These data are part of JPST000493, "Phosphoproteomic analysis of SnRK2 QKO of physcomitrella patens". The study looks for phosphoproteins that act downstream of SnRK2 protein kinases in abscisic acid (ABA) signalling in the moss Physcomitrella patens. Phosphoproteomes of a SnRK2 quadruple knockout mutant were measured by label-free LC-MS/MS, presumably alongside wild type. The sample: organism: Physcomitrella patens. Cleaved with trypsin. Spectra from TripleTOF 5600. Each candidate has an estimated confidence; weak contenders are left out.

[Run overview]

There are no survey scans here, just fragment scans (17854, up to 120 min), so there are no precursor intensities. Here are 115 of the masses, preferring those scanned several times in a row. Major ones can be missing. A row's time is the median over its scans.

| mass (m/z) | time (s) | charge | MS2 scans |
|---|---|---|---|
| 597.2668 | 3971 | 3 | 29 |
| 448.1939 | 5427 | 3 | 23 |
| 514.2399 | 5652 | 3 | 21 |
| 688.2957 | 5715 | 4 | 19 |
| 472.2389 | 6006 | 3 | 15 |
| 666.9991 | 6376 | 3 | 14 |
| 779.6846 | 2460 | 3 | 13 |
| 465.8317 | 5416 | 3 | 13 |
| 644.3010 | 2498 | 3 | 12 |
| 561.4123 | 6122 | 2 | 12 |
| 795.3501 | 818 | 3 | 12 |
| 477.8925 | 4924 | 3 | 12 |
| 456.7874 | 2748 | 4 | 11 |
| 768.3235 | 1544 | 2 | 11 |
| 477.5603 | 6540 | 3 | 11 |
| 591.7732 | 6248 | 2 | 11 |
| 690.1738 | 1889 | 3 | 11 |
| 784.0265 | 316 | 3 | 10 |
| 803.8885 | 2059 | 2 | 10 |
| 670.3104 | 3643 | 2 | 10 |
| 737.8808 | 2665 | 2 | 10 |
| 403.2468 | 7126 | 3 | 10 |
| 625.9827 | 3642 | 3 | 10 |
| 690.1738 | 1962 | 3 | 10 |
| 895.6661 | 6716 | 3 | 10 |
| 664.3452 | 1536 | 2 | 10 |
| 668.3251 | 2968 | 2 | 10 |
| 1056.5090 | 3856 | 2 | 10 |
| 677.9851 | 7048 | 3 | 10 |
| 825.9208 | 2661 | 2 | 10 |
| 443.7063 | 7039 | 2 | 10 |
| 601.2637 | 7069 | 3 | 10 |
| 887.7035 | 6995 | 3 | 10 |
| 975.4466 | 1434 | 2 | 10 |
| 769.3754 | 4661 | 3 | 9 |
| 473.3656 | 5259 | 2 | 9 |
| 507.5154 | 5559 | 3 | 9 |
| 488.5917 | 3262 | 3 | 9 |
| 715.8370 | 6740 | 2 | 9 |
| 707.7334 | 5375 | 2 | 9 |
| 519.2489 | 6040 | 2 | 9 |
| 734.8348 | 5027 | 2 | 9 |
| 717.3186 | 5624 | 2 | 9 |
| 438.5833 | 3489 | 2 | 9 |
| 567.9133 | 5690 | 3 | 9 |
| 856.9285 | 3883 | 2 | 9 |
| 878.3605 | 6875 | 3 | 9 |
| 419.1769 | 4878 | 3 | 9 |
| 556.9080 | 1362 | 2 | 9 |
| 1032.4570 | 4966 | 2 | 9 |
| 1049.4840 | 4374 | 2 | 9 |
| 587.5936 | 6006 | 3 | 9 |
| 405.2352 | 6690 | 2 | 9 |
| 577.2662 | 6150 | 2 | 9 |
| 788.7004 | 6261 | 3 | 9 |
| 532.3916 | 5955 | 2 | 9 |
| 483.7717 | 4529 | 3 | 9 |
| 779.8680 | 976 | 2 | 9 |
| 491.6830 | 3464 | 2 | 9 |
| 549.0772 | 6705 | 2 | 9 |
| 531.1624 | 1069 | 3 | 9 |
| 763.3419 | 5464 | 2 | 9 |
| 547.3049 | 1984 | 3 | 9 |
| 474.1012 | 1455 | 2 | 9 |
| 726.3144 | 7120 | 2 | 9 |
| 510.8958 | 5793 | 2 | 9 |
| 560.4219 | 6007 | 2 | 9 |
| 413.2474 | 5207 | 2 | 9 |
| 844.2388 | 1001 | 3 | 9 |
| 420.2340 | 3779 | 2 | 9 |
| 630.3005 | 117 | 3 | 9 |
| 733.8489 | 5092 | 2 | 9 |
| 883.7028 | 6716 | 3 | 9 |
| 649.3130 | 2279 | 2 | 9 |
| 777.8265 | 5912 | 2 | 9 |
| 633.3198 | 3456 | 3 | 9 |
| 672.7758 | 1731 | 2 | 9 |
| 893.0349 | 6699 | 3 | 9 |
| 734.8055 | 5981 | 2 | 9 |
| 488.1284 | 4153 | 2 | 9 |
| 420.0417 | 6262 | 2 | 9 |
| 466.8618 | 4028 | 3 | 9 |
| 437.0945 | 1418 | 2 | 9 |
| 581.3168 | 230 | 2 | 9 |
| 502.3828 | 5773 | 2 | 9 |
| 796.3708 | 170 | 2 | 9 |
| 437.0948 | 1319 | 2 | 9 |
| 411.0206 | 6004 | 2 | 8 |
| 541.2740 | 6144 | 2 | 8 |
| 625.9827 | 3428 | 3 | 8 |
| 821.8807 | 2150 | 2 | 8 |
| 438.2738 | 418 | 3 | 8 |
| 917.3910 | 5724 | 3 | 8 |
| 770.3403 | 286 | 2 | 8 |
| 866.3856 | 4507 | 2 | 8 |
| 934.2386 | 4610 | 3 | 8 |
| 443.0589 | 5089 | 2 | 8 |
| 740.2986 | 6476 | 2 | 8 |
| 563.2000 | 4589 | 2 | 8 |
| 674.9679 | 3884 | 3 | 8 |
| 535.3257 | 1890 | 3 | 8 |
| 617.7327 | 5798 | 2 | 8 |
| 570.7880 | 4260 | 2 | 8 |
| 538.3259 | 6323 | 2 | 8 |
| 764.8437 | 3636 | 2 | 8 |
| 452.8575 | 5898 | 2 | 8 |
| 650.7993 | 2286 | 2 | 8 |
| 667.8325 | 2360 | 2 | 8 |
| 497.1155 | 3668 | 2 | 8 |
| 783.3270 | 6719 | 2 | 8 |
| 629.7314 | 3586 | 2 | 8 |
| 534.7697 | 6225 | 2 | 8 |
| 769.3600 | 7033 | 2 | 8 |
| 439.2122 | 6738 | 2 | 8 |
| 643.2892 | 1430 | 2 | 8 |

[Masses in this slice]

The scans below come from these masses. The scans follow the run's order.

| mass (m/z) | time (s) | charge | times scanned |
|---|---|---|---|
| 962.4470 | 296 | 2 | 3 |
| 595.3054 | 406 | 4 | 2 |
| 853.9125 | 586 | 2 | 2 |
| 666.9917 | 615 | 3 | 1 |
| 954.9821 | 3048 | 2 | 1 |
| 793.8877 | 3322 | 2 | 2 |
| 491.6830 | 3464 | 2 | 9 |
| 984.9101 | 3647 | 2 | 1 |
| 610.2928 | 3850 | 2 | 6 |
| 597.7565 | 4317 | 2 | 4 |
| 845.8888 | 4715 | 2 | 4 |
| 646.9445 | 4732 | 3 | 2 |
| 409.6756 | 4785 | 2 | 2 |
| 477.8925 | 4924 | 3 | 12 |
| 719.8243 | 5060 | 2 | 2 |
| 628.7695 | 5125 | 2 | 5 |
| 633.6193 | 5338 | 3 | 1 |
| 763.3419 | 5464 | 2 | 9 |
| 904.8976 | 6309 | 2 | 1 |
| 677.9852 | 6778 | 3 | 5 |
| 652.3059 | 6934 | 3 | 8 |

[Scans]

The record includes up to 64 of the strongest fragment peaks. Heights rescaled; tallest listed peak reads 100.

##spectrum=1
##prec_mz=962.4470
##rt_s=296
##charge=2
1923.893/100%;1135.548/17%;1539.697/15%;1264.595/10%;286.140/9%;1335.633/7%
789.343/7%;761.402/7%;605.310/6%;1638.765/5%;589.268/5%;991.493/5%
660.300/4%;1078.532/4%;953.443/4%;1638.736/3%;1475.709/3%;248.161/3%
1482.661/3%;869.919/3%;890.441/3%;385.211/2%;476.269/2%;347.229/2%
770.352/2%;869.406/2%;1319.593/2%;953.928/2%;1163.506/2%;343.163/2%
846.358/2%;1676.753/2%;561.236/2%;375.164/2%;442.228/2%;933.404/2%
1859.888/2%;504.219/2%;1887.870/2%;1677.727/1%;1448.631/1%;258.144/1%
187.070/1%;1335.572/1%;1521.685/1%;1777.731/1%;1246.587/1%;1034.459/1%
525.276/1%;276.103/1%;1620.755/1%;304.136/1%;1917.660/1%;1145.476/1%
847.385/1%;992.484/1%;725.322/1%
Annotation: 248.161 = y2, 347.229 = y3, 476.269 = y4, 605.310 = y5, 761.402 = y7, 890.441 = y8, 991.493 = y9, 1078.532 = y10, 1135.548 = y11, 1264.595 = y12, 1335.633 = y13, 1482.661 = y14, 1539.697 = y15, 770.352 = y15^2, 1638.765 = y16, 869.406 = y17^2, 187.070 = b2, 286.140 = b3, 385.211 = b4, 442.228 = b5, 589.268 = b6, 660.300 = b7, 789.343 = b8, 846.358 = b9, 933.404 = b10, 1034.459 = b11, 1163.506 = b12, 1319.593 = b14, 1448.631 = b15, 1676.753 = b17, 1246.587 = y12-H2O, 1521.685 = y15-H2O, 1620.755 = y16-H2O, 1145.476 = b12-H2O, 258.144 = a3, 953.443 = precursor-H2O^2, 953.928 = precursor-NH3^2, 1923.893 = precursor, 276.103 = internal GM(ox)A
Putative peptide: DAVVGM(ox)AEGSTEGVEEVTK
ID confidence: firm

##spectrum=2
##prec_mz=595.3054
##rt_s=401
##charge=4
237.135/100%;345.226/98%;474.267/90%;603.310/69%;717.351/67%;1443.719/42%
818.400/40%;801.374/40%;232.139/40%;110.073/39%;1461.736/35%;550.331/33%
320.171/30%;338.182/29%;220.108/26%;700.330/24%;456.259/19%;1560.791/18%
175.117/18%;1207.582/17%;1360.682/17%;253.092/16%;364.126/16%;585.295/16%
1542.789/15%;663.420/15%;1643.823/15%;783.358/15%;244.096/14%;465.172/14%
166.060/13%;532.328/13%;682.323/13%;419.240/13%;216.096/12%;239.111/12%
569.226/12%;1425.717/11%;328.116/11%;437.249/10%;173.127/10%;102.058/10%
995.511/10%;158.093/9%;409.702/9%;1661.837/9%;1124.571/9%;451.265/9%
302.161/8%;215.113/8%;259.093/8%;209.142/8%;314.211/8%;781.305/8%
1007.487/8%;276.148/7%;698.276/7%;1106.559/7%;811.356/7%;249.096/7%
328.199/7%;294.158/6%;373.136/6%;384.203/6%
Annotation: 175.117 = y1, 232.139 = y2, 345.226 = y3, 474.267 = y4, 603.310 = y5, 302.161 = y5^2, 717.351 = y6, 818.400 = y7, 409.702 = y7^2, 700.330 = y12^2, 237.135 = b2, 338.182 = b3, 437.249 = b4, 550.331 = b5, 663.420 = b6, 1360.682 = b12, 1461.736 = b13, 1560.791 = b14, 1661.837 = b15, 158.093 = y1-NH3, 215.113 = y2-NH3, 328.199 = y3-NH3, 456.259 = y4-H2O, 585.295 = y5-H2O, 801.374 = y7-NH3, 320.171 = b3-H2O, 419.240 = b4-H2O, 532.328 = b5-H2O, 1443.719 = b13-H2O, 1542.789 = b14-H2O, 1643.823 = b15-H2O, 209.142 = a2, 216.096 = internal TN, 253.092 = internal HD, 259.093 = internal EE, 373.136 = internal NEE, 451.265 = internal HTVL, 110.073 = imm. H
Putative peptide: VHTVLISTQHDETVTNEEIGR
ID confidence: firm

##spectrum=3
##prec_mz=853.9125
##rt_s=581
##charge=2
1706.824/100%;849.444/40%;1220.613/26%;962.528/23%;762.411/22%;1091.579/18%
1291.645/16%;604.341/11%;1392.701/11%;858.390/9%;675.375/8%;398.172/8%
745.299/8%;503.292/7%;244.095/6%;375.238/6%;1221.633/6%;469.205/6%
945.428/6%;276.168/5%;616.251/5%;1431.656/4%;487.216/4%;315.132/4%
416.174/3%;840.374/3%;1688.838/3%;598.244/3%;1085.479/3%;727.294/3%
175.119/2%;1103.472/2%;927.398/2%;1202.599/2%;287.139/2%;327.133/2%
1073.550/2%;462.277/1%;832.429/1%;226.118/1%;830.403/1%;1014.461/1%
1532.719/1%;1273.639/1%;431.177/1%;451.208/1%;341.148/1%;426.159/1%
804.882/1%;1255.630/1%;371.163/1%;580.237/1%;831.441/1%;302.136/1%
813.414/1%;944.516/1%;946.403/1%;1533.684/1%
Annotation: 175.119 = y1, 276.168 = y2, 375.238 = y3, 503.292 = y4, 604.341 = y5, 675.375 = y6, 762.411 = y7, 849.444 = y8, 962.528 = y9, 1091.579 = y10, 1220.613 = y11, 1291.645 = y12, 1392.701 = y13, 244.095 = b3, 315.132 = b4, 416.174 = b5, 487.216 = b6, 616.251 = b7, 745.299 = b8, 858.390 = b9, 945.428 = b10, 1103.472 = b12, 1431.656 = b15, 1532.719 = b16, 831.441 = y8-H2O, 832.429 = y8-NH3, 944.516 = y9-H2O, 1073.550 = y10-H2O, 1202.599 = y11-H2O, 1273.639 = y12-H2O, 398.172 = b5-H2O, 469.205 = b6-H2O, 598.244 = b7-H2O, 727.294 = b8-H2O, 840.374 = b9-H2O, 927.398 = b10-H2O, 1085.479 = b12-H2O, 1706.824 = precursor, 302.136 = internal TAE, 431.177 = internal TAEE
Putative peptide: AGDATAEELSSATQVTR
ID confidence: firm

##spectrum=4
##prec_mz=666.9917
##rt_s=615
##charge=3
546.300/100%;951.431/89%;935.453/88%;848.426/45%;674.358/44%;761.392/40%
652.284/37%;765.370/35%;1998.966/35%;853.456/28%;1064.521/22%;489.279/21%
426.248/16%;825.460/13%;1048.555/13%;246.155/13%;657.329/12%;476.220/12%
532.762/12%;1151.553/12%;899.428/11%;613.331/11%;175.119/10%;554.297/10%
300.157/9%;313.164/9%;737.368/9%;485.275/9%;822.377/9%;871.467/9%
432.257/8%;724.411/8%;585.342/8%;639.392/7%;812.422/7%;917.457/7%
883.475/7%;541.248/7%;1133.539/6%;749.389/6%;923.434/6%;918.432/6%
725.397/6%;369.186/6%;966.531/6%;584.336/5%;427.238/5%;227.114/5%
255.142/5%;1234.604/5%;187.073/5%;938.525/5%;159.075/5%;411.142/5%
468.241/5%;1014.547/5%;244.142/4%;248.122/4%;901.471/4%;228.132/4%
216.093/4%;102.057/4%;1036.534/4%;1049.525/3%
Annotation: 175.119 = y1, 246.155 = y2, 432.257 = y4, 489.279 = y5, 546.300 = y6, 674.358 = y7, 761.392 = y8, 848.426 = y9, 935.453 = y10, 1234.604 = y13, 244.142 = b2, 411.142 = b3, 652.284 = b5, 765.370 = b6, 951.431 = b8, 476.220 = b8^2, 1064.521 = b9, 532.762 = b9^2, 1151.553 = b10, 657.329 = y7-NH3, 917.457 = y10-H2O, 918.432 = y10-NH3, 227.114 = b2-NH3, 313.164 = b3-H3PO4, 426.248 = b4-H3PO4, 724.411 = b7-H3PO4, 853.456 = b8-H3PO4, 966.531 = b9-H3PO4, 1133.539 = b10-H2O, 737.368 = a6, 923.434 = a8, 1998.966 = precursor, 159.075 = internal GE-CO, 187.073 = internal GE, 300.157 = internal IGE
Putative peptide: SRS(ph)IQIGEISSSQGGSVAR
ID confidence: firm

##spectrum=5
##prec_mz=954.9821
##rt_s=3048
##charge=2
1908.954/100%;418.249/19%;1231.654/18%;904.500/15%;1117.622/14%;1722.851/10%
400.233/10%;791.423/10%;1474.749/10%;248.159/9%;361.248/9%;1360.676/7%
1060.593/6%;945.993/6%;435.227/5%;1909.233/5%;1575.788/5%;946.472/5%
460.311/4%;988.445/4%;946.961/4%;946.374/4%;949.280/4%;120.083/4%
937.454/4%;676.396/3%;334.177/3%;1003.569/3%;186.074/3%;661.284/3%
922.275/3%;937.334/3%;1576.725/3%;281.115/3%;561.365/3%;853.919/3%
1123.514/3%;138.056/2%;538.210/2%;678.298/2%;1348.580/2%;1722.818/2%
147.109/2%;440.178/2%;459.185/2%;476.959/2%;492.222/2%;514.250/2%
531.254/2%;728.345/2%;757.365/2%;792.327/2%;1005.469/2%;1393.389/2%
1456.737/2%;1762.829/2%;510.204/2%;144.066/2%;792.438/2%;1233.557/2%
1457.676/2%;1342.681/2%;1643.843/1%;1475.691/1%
Annotation: 248.159 = y2, 361.248 = y3, 460.311 = y4, 561.365 = y5, 676.396 = y6, 791.423 = y7, 904.500 = y8, 1003.569 = y9, 1060.593 = y10, 1117.622 = y11, 1231.654 = y12, 1360.676 = y13, 1474.749 = y14, 1575.788 = y15, 1722.851 = y16, 334.177 = b3, 435.227 = b4, 678.298 = b6, 1005.469 = b10, 1233.557 = b12, 1348.580 = b13, 1762.829 = b17, 1342.681 = y13-H2O, 1456.737 = y14-H2O, 531.254 = b5-H2O, 661.284 = b6-NH3, 988.445 = b10-NH3, 945.993 = precursor-H2O^2, 946.472 = precursor-NH3^2, 1908.954 = precursor, 459.185 = internal TNEN, 120.083 = imm. F
Putative peptide: SVFTNENGGVIDDTVITK
ID confidence: firm

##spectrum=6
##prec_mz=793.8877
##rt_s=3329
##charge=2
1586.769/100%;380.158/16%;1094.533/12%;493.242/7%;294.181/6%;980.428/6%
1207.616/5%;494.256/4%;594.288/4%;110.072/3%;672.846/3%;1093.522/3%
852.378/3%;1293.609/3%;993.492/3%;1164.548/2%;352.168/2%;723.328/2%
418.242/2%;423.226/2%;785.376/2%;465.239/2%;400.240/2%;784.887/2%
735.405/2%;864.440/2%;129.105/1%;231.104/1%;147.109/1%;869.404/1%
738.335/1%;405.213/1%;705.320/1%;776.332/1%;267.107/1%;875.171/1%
Annotation: 294.181 = y2, 423.226 = y3, 494.256 = y4, 735.405 = y6, 864.440 = y7, 993.492 = y8, 1094.533 = y9, 1207.616 = y10, 672.846 = y11^2, 380.158 = b3, 493.242 = b4, 594.288 = b5, 723.328 = b6, 852.378 = b7, 980.428 = b8, 1093.522 = b9, 1164.548 = b10, 1293.609 = b11, 405.213 = y3-H2O, 705.320 = b6-H2O, 352.168 = a3, 784.887 = precursor-H2O^2, 785.376 = precursor-NH3^2, 1586.769 = precursor, 267.107 = internal EH, 110.072 = imm. H
Putative peptide: (ac)-AEHLTEEQIAEFK
ID confidence: firm

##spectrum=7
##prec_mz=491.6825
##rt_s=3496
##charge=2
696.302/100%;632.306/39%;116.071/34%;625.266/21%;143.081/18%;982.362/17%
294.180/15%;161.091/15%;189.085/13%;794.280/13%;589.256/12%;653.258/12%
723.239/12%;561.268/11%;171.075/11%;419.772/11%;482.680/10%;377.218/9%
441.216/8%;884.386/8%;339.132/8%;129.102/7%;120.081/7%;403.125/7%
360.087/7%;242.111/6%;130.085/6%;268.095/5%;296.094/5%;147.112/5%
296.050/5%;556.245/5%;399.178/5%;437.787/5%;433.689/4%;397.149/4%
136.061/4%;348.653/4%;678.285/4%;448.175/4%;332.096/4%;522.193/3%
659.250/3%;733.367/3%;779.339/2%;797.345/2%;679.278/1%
Annotation: 147.112 = y1, 294.180 = y2, 441.216 = y3, 556.245 = y4, 723.239 = y5, 794.280 = y6, 189.085 = b2, 129.102 = y1-H2O, 130.085 = y1-NH3, 377.218 = y3-CH4SO, 625.266 = y5-H3PO4, 696.302 = y6-H3PO4, 348.653 = y6-H3PO4^2, 797.345 = y7-H3PO4, 399.178 = y7-H3PO4^2, 171.075 = b2-H2O, 242.111 = b3-H2O, 161.091 = a2, 482.680 = precursor-H2O^2, 982.362 = precursor, 120.081 = imm. F
Putative peptide: STAS(ph)DM(ox)FK
ID confidence: firm

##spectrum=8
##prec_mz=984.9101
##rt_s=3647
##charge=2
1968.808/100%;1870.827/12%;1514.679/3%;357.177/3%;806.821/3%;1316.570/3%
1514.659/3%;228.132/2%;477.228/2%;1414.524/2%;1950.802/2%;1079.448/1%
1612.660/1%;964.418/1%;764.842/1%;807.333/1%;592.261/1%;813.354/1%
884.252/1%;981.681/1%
Annotation: 477.228 = y4, 592.261 = y5, 964.418 = y8, 1079.448 = y9, 1414.524 = y12, 1612.660 = y14, 806.821 = y14^2, 228.132 = b2, 357.177 = b3, 1316.570 = y12-H3PO4, 1514.659 = y14-H3PO4, 1968.808 = precursor
Putative peptide: NLEPTPAS(ph)DKEDDSNEK
ID confidence: fair
Runners-up: NLEPT(ph)PASDKEDDSNEK (speculative)
Localization is not certain.

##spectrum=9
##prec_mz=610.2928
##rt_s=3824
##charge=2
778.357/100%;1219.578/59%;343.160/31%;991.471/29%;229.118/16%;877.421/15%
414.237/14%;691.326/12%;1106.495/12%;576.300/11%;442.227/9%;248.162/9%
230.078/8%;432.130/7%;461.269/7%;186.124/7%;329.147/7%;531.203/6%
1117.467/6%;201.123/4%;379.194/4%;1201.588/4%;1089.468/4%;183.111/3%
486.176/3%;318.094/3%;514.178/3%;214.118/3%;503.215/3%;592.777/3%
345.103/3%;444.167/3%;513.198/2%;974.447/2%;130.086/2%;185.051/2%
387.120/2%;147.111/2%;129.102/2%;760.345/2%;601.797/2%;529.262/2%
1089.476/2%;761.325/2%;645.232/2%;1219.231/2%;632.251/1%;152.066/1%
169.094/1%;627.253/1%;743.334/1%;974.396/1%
Annotation: 147.111 = y1, 248.162 = y2, 461.269 = y4, 576.300 = y5, 691.326 = y6, 778.357 = y7, 877.421 = y8, 991.471 = y9, 1106.495 = y10, 229.118 = b2, 343.160 = b3, 442.227 = b4, 529.262 = b5, 129.102 = y1-H2O, 130.086 = y1-NH3, 760.345 = y7-H2O, 761.325 = y7-NH3, 974.447 = y9-NH3, 1089.468 = y10-NH3, 627.253 = b6-NH3, 201.123 = a2, 414.237 = a4, 1219.578 = precursor, 186.124 = internal NV-CO, 214.118 = internal NV, 230.078 = internal DN, 318.094 = internal SDD, 329.147 = internal DNV, 345.103 = internal DDN
Putative peptide: LDNVSDDNVTK
ID confidence: firm

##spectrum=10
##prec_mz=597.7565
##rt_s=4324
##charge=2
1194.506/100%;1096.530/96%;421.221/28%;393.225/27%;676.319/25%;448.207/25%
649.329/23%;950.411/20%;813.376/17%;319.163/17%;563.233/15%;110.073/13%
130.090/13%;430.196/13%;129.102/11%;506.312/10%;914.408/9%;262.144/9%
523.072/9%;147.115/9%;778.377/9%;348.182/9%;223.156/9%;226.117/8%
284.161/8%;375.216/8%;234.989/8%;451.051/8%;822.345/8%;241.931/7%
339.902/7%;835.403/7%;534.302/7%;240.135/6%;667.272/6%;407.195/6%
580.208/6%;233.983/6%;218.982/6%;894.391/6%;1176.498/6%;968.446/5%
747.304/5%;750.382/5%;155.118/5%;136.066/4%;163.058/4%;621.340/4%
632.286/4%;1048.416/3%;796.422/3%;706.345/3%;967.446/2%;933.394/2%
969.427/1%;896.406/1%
Annotation: 147.115 = y1, 262.144 = y2, 319.163 = y3, 448.207 = y4, 563.233 = y5, 676.319 = y6, 813.376 = y7, 407.195 = y7^2, 914.408 = y8, 632.286 = b5, 747.304 = b6, 933.394 = b8, 1048.416 = b9, 129.102 = y1-H2O, 430.196 = y4-H2O, 896.406 = y8-H2O, 284.161 = b3-H3PO4, 421.221 = b4-H3PO4, 534.302 = b5-H3PO4, 649.329 = b6-H3PO4, 778.377 = b7-H3PO4, 835.403 = b8-H3PO4, 950.411 = b9-H3PO4, 1194.506 = precursor, 110.073 = imm. H
Putative peptide: S(ph)LTHIDEGDK
ID confidence: fair
Runners-up: SLT(ph)HIDEGDK (speculative)
Localization is not certain.

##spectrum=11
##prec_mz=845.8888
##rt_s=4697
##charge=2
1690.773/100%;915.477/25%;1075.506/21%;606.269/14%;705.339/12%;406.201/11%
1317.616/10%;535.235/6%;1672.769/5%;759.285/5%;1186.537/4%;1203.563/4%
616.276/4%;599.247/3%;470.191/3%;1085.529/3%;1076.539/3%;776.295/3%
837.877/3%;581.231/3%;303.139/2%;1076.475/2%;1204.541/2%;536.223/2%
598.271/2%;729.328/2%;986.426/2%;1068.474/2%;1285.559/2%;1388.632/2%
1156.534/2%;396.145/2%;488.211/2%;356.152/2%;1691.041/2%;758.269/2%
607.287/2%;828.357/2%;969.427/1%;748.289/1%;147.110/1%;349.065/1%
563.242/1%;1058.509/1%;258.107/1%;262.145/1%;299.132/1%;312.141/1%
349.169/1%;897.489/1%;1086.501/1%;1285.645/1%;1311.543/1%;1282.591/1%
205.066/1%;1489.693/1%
Annotation: 147.110 = y1, 262.145 = y2, 349.169 = y3, 406.201 = y4, 535.235 = y5, 606.269 = y6, 705.339 = y7, 915.477 = y9, 1075.506 = y10, 1203.563 = y11, 1317.616 = y12, 1388.632 = y13, 1489.693 = y14, 488.211 = b6, 616.276 = b7, 776.295 = b8, 986.426 = b10, 1156.534 = b12, 1285.559 = b13, 1186.537 = y11-NH3, 356.152 = b5-H2O, 470.191 = b6-H2O, 599.247 = b7-NH3, 759.285 = b8-NH3, 969.427 = b10-NH3, 1068.474 = b11-NH3, 1690.773 = precursor, 258.107 = internal AEG
Putative peptide: GSGTANQC(cam)PIVAEGSDK
ID confidence: firm

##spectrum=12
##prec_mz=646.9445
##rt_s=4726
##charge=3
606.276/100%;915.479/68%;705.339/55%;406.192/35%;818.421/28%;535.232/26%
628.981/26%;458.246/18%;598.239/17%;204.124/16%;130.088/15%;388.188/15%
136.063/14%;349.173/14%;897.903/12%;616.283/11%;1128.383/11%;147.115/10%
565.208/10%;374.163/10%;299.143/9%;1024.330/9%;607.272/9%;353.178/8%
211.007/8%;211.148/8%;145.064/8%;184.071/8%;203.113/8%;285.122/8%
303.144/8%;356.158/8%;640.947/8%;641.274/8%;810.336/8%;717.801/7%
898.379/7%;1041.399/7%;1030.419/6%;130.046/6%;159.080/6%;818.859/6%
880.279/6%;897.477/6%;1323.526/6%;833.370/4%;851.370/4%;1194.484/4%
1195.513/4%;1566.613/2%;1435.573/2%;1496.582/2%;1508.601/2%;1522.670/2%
Compared with scan 11, the neutral mass is about 248.05 Da heavier. The peaks in common include that scan's y1, y3, y4, y5, y6, y7 and y9. Moved by the same mass: scan 11's b8 to 1024.330.
Annotation: 147.115 = y1, 349.173 = y3, 406.192 = y4, 535.232 = y5, 606.276 = y6, 705.339 = y7, 353.178 = y7^2, 818.421 = y8, 915.479 = y9, 458.246 = y9^2, 818.859 = y13^2, 897.903 = y15^2, 145.064 = b2, 374.163 = b5, 1024.330 = b8, 130.088 = y1-NH3, 388.188 = y4-H2O, 897.477 = y9-H2O, 717.801 = y11-NH3^2, 810.336 = y13-NH3^2, 184.071 = b3-H2O, 285.122 = b4-H2O, 356.158 = b5-H2O, 640.947 = precursor-H2O^3, 641.274 = precursor-NH3^3
Putative peptide: GSGTANQC(gsh)PIVAEGSDK
ID confidence: good

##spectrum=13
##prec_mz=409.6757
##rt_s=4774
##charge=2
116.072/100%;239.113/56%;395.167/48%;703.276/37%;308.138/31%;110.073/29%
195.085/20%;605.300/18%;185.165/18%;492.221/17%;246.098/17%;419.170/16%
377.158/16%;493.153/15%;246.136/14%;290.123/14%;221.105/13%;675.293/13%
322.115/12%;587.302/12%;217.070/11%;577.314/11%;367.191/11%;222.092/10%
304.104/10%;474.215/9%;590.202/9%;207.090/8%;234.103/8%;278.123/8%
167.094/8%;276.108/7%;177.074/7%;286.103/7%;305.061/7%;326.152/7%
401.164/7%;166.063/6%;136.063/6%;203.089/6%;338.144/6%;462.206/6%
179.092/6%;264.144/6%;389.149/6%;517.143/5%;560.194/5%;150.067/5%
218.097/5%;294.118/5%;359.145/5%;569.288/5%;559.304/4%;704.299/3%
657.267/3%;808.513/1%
Annotation: 116.072 = y1, 239.113 = b2, 326.152 = b3, 493.153 = b4, 590.202 = b5, 703.276 = b6, 221.105 = b2-H2O, 308.138 = b3-H2O, 395.167 = b4-H3PO4, 492.221 = b5-H3PO4, 605.300 = b6-H3PO4, 675.293 = a6, 401.164 = precursor-NH3^2, 110.073 = imm. H
Putative peptide: THSS(ph)PIP
ID confidence: good
Runners-up: THS(ph)SPIP (speculative)
Localization is not certain.

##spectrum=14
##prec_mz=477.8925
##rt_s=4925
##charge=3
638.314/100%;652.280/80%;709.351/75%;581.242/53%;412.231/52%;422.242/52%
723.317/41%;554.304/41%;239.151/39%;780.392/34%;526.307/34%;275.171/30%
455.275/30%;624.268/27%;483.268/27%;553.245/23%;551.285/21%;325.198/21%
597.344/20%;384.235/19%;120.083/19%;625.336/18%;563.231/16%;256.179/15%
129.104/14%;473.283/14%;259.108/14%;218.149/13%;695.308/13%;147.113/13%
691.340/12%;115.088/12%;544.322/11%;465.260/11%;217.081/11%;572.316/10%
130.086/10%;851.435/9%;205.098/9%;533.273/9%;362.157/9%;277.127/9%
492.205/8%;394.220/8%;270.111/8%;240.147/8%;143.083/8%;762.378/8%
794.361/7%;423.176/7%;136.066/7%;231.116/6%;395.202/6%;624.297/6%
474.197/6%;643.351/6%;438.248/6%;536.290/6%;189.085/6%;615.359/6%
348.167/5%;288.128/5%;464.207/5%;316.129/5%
Annotation: 147.113 = y1, 218.149 = y2, 275.171 = y3, 422.242 = y4, 551.285 = y5, 638.314 = y6, 709.351 = y7, 780.392 = y8, 851.435 = y9, 256.179 = b2, 423.176 = b3, 581.242 = b5, 652.280 = b6, 723.317 = b7, 362.157 = b7^2, 794.361 = b8, 129.104 = y1-H2O, 130.086 = y1-NH3, 533.273 = y5-H2O, 691.340 = y7-H2O, 762.378 = y8-H2O, 239.151 = b2-NH3, 325.198 = b3-H3PO4, 412.231 = b4-H3PO4, 492.205 = b4-H2O, 483.268 = b5-H3PO4, 563.231 = b5-H2O, 554.304 = b6-H3PO4, 625.336 = b7-H3PO4, 553.245 = a5, 115.088 = internal AA-CO, 143.083 = internal AA, 189.085 = internal SE-CO, 205.098 = internal FG, 217.081 = internal SE, 120.083 = imm. F
Putative peptide: VRS(ph)SAAAASEFGAK
ID confidence: good

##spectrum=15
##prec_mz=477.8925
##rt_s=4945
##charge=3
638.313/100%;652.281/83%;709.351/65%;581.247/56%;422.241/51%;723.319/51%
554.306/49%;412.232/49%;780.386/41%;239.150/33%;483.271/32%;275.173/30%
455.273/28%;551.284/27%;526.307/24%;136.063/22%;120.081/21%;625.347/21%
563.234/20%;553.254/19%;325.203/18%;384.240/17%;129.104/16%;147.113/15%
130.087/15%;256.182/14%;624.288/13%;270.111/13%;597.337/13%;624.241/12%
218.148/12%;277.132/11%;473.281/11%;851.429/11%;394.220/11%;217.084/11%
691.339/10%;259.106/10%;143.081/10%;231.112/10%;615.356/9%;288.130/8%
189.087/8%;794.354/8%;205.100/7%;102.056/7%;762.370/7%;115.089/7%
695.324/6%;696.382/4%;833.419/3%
Same precursor as scan 14 and at about the same time. Shared peaks include scan 14's y2, y3, y4, y5, y6, y7, y8 and y9.
Annotation: 147.113 = y1, 218.148 = y2, 275.173 = y3, 422.241 = y4, 551.284 = y5, 638.313 = y6, 709.351 = y7, 780.386 = y8, 851.429 = y9, 256.182 = b2, 581.247 = b5, 652.281 = b6, 723.319 = b7, 794.354 = b8, 130.087 = y1-NH3, 691.339 = y7-H2O, 762.370 = y8-H2O, 833.419 = y9-H2O, 239.150 = b2-NH3, 325.203 = b3-H3PO4, 412.232 = b4-H3PO4, 483.271 = b5-H3PO4, 563.234 = b5-H2O, 554.306 = b6-H3PO4, 625.347 = b7-H3PO4, 696.382 = b8-H3PO4, 624.288 = a6, 695.324 = a7, 143.081 = internal AA, 189.087 = internal SE-CO, 217.084 = internal SE, 102.056 = imm. E, 120.081 = imm. F
Putative peptide: VRS(ph)SAAAASEFGAK
ID confidence: good
Runners-up: VRSS(ph)AAAASEFGAK (speculative)
Localization is not certain.

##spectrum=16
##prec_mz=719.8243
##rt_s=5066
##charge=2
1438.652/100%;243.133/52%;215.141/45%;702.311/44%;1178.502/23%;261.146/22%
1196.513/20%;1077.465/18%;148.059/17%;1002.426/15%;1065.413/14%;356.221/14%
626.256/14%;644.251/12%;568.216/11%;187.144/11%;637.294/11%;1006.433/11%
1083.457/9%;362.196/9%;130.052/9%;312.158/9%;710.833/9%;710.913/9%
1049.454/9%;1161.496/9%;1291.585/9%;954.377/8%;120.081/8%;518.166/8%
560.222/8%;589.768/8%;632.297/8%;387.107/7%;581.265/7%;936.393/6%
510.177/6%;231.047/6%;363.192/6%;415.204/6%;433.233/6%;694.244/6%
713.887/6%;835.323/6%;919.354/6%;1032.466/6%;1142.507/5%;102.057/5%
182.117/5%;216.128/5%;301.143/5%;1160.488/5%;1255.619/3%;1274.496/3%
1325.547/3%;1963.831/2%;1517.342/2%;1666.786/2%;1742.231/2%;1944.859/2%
Annotation: 148.059 = y1, 261.146 = y2, 362.196 = y3, 433.233 = y4, 954.377 = y6, 1196.513 = y8, 1325.547 = y9, 243.133 = b2, 356.221 = b3, 1006.433 = b6, 1077.465 = b7, 1178.502 = b8, 1291.585 = b9, 130.052 = y1-H2O, 936.393 = y6-H2O, 1065.413 = y7-H2O, 1160.488 = b8-H2O, 215.141 = a2, 1049.454 = a7, 710.833 = precursor-H2O^2
Putative peptide: IEIEC(gsh)IATLE
ID confidence: good

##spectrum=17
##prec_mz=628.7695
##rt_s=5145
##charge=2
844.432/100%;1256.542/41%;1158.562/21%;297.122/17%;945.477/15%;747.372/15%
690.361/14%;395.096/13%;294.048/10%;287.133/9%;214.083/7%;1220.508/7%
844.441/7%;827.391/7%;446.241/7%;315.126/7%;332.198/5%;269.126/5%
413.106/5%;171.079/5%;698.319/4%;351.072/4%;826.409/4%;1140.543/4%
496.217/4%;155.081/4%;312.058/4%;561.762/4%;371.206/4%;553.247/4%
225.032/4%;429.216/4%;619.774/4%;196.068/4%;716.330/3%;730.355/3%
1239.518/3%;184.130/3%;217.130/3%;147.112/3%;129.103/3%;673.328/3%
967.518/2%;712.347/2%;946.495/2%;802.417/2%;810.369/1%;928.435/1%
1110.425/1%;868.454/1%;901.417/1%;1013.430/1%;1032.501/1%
Annotation: 147.112 = y1, 332.198 = y3, 446.241 = y4, 690.361 = y6, 747.372 = y7, 844.432 = y8, 945.477 = y9, 1032.501 = y10, 312.058 = b3, 413.106 = b4, 1110.425 = b11, 129.103 = y1-H2O, 429.216 = y4-NH3, 673.328 = y6-NH3, 730.355 = y7-NH3, 827.391 = y8-NH3, 928.435 = y9-NH3, 214.083 = b3-H3PO4, 294.048 = b3-H2O, 315.126 = b4-H3PO4, 395.096 = b4-H2O, 619.774 = precursor-H2O^2, 155.081 = internal PG
Putative peptide: S(ph)GSTPGPFNGQK
ID confidence: good

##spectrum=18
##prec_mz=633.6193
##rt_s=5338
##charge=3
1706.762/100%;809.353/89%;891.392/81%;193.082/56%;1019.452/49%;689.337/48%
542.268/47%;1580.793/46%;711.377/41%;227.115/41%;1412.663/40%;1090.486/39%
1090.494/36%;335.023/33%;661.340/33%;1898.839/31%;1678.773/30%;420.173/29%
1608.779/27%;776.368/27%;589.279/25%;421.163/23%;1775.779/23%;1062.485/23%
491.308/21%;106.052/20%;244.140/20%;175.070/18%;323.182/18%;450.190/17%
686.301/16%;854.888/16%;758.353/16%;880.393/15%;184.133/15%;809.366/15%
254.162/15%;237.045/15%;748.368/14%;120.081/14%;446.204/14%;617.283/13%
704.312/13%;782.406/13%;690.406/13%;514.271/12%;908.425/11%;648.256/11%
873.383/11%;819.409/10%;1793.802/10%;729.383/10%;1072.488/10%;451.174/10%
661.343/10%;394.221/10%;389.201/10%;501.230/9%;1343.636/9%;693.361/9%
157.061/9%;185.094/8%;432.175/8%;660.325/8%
Annotation: 193.082 = y2, 389.201 = y4, 809.353 = y7, 880.393 = y8, 244.140 = b2, 542.268 = b6, 689.337 = b7, 776.368 = b8, 891.392 = b9, 446.204 = b9^2, 1019.452 = b10, 1090.494 = b11, 1343.636 = b13, 1706.762 = b16, 1793.802 = b17, 175.070 = y2-H2O, 711.377 = y7-H3PO4, 227.115 = b2-NH3, 323.182 = b3-H2O, 758.353 = b8-H2O, 873.383 = b9-H2O, 501.230 = b10-H2O^2, 1072.488 = b11-H2O, 1412.663 = b14-H3PO4, 1608.779 = b16-H3PO4, 1775.779 = b17-H2O, 514.271 = a6, 661.340 = a7, 748.368 = a8, 1678.773 = a16, 1898.839 = precursor, 254.162 = internal RP, 421.163 = internal PRS(ph), 617.283 = internal PRS(ph)PV, 704.312 = internal PRS(ph)PVS, 120.081 = imm. F
Putative peptide: SRPSGGFSDQAPRS(ph)PVSS
ID confidence: firm

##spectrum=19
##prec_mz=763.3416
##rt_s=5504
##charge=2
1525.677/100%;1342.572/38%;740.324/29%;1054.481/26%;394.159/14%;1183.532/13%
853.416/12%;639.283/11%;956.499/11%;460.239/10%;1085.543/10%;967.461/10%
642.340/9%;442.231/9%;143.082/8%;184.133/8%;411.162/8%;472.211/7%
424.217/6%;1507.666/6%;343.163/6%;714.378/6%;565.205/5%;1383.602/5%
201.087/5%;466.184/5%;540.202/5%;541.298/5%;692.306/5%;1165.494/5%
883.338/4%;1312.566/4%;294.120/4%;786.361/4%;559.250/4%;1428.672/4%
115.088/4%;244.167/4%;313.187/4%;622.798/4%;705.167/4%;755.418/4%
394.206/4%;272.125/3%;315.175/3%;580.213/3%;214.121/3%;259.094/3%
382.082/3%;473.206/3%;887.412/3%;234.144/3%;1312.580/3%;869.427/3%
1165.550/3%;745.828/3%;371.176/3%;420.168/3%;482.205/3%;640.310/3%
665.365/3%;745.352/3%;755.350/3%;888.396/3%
Annotation: 244.167 = y2, 411.162 = y3, 540.202 = y4, 639.283 = y5, 740.324 = y6, 853.416 = y7, 967.461 = y8, 1054.481 = y9, 1183.532 = y10, 1312.566 = y11, 1383.602 = y12, 692.306 = y12^2, 143.082 = b2, 214.121 = b3, 343.163 = b4, 472.211 = b5, 786.361 = b8, 887.412 = b9, 313.187 = y3-H3PO4, 442.231 = y4-H3PO4, 541.298 = y5-H3PO4, 642.340 = y6-H3PO4, 755.418 = y7-H3PO4, 956.499 = y9-H3PO4, 1085.543 = y10-H3PO4, 1165.494 = y10-H2O, 115.088 = a2, 1525.677 = precursor, 201.087 = internal AE, 259.094 = internal EE, 272.125 = internal AAE
Putative peptide: AAAEESNLTVES(ph)PK
ID confidence: firm

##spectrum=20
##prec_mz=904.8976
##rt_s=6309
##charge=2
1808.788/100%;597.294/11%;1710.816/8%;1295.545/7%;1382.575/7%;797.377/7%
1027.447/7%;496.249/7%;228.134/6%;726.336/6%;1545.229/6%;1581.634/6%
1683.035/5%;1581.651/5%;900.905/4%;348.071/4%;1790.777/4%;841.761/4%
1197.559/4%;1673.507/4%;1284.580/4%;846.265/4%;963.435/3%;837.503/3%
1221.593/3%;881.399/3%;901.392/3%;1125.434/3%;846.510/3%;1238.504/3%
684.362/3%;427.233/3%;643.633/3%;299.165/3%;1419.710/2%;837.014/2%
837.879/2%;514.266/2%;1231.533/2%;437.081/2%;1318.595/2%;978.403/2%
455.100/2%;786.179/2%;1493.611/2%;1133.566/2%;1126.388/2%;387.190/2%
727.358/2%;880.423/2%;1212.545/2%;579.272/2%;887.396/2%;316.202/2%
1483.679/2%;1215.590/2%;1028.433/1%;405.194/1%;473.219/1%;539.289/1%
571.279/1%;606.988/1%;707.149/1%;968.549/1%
Annotation: 496.249 = y4, 597.294 = y5, 726.336 = y6, 797.377 = y7, 978.403 = y8, 1125.434 = y9, 1238.504 = y10, 1295.545 = y11, 1382.575 = y12, 1581.651 = y14, 228.134 = b2, 427.233 = b4, 514.266 = b5, 571.279 = b6, 684.362 = b7, 880.423 = y8-H3PO4, 1027.447 = y9-H3PO4, 1197.559 = y11-H3PO4, 1231.533 = y11-CH4SO, 1284.580 = y12-H3PO4, 1493.611 = y13-NH3, 1483.679 = y14-H3PO4, 1215.590 = b12-H3PO4, 1808.788 = precursor
Putative peptide: VQAQSGIM(ox)T(ph)AETGTYR
ID confidence: firm

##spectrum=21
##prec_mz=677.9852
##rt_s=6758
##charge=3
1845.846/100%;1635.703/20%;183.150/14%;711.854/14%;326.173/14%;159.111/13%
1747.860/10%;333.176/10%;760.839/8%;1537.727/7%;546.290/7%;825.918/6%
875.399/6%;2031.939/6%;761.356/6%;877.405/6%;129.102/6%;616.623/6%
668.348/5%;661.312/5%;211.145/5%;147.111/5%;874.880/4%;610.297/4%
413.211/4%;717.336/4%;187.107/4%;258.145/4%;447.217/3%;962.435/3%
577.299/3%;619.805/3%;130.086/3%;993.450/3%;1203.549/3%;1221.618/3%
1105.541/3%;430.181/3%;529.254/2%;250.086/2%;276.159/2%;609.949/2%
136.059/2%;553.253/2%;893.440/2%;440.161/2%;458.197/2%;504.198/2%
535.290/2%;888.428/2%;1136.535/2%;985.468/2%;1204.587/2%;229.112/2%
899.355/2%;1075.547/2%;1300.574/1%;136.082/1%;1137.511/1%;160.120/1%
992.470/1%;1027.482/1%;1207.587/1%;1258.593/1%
Annotation: 147.111 = y1, 276.159 = y2, 333.176 = y3, 447.217 = y4, 546.290 = y5, 661.312 = y6, 899.355 = y8, 717.336 = y13^2, 760.839 = y14^2, 1635.703 = y15, 874.880 = y16^2, 1845.846 = y17, 187.107 = b2, 1300.574 = b12, 129.102 = y1-H2O, 130.086 = y1-NH3, 258.145 = y2-H2O, 529.254 = y5-NH3, 985.468 = y10-H3PO4, 619.805 = y12-H3PO4^2, 668.348 = y13-H3PO4^2, 711.854 = y14-H3PO4^2, 1537.727 = y15-H3PO4, 825.918 = y16-H3PO4^2, 1747.860 = y17-H3PO4, 159.111 = a2, 2031.939 = precursor, 183.150 = internal PL-CO, 211.145 = internal PL, 326.173 = internal PLD
Putative peptide: SVPLDSPPRPSS(ph)ADVNGEK
ID confidence: fair
Runners-up: SVPLDSPPRPS(ph)SADVNGEK (speculative)
Localization is not certain.

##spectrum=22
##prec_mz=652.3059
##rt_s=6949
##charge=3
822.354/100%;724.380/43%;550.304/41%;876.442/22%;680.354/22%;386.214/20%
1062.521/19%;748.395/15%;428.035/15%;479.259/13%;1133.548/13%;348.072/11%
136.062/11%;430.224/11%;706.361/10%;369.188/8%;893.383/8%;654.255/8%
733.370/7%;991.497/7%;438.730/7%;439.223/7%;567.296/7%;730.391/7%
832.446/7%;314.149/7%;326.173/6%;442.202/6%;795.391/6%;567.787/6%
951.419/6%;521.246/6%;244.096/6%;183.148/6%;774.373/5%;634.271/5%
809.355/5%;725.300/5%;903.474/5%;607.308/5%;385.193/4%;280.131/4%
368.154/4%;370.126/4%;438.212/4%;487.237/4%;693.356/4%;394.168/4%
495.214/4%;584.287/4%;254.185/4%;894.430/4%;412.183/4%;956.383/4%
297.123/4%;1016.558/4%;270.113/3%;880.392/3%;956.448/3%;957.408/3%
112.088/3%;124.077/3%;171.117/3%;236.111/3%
Annotation: 438.730 = y7^2, 991.497 = y8, 1062.521 = y9, 1133.548 = y10, 567.296 = y10^2, 822.354 = b7, 893.383 = b8, 430.224 = y7-NH3^2, 487.237 = y8-H2O^2, 724.380 = b7-H3PO4
Putative peptide: EGLQAS(ph)RAADYSFGKFK
ID confidence: fair

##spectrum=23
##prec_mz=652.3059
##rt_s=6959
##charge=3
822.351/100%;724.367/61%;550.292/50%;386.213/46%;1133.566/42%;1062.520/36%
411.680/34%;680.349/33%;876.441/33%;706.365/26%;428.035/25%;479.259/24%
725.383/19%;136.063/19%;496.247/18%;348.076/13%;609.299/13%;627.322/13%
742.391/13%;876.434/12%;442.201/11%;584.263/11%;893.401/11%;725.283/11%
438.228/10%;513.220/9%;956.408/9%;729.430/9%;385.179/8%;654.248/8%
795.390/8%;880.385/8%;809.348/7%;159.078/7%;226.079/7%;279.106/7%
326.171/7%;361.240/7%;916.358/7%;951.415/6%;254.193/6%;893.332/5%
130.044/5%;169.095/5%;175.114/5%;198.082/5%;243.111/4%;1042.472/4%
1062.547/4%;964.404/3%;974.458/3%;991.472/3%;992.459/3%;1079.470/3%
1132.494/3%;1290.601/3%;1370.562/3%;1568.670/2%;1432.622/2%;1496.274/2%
Annotation: 991.472 = y8, 496.247 = y8^2, 1062.520 = y9, 1133.566 = y10, 822.351 = b7, 411.680 = b7^2, 893.401 = b8, 1079.470 = b10, 974.458 = y8-NH3, 724.367 = b7-H3PO4, 159.078 = a2
Putative peptide: EGLQAS(ph)RAADYSFGKFK
ID confidence: tentative

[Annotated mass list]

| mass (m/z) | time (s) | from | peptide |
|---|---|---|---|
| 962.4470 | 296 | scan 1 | DAVVGM(ox)AEGSTEGVEEVTK |
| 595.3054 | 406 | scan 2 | VHTVLISTQHDETVTNEEIGR |
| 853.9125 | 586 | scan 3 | AGDATAEELSSATQVTR |
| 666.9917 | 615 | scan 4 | SRS(ph)IQIGEISSSQGGSVAR |
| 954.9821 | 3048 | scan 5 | SVFTNENGGVIDDTVITK |
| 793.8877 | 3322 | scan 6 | (ac)-AEHLTEEQIAEFK |
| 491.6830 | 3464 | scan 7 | STAS(ph)DM(ox)FK |
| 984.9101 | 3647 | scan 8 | NLEPTPAS(ph)DKEDDSNEK (site uncertain) |
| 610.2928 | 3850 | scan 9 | LDNVSDDNVTK |
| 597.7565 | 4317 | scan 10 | S(ph)LTHIDEGDK (site uncertain) |
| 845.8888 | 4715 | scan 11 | GSGTANQC(cam)PIVAEGSDK |
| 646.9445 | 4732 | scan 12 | GSGTANQC(gsh)PIVAEGSDK |
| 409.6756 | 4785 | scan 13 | THSS(ph)PIP (site uncertain) |
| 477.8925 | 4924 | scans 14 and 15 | VRS(ph)SAAAASEFGAK |
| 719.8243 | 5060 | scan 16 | IEIEC(gsh)IATLE |
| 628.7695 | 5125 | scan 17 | S(ph)GSTPGPFNGQK |
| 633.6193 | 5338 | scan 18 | SRPSGGFSDQAPRS(ph)PVSS |
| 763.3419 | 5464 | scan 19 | AAAEESNLTVES(ph)PK |
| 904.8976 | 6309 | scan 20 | VQAQSGIM(ox)T(ph)AETGTYR |
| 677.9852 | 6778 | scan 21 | SVPLDSPPRPSS(ph)ADVNGEK (site uncertain) |
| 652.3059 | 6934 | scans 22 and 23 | EGLQAS(ph)RAADYSFGKFK (uncertain) |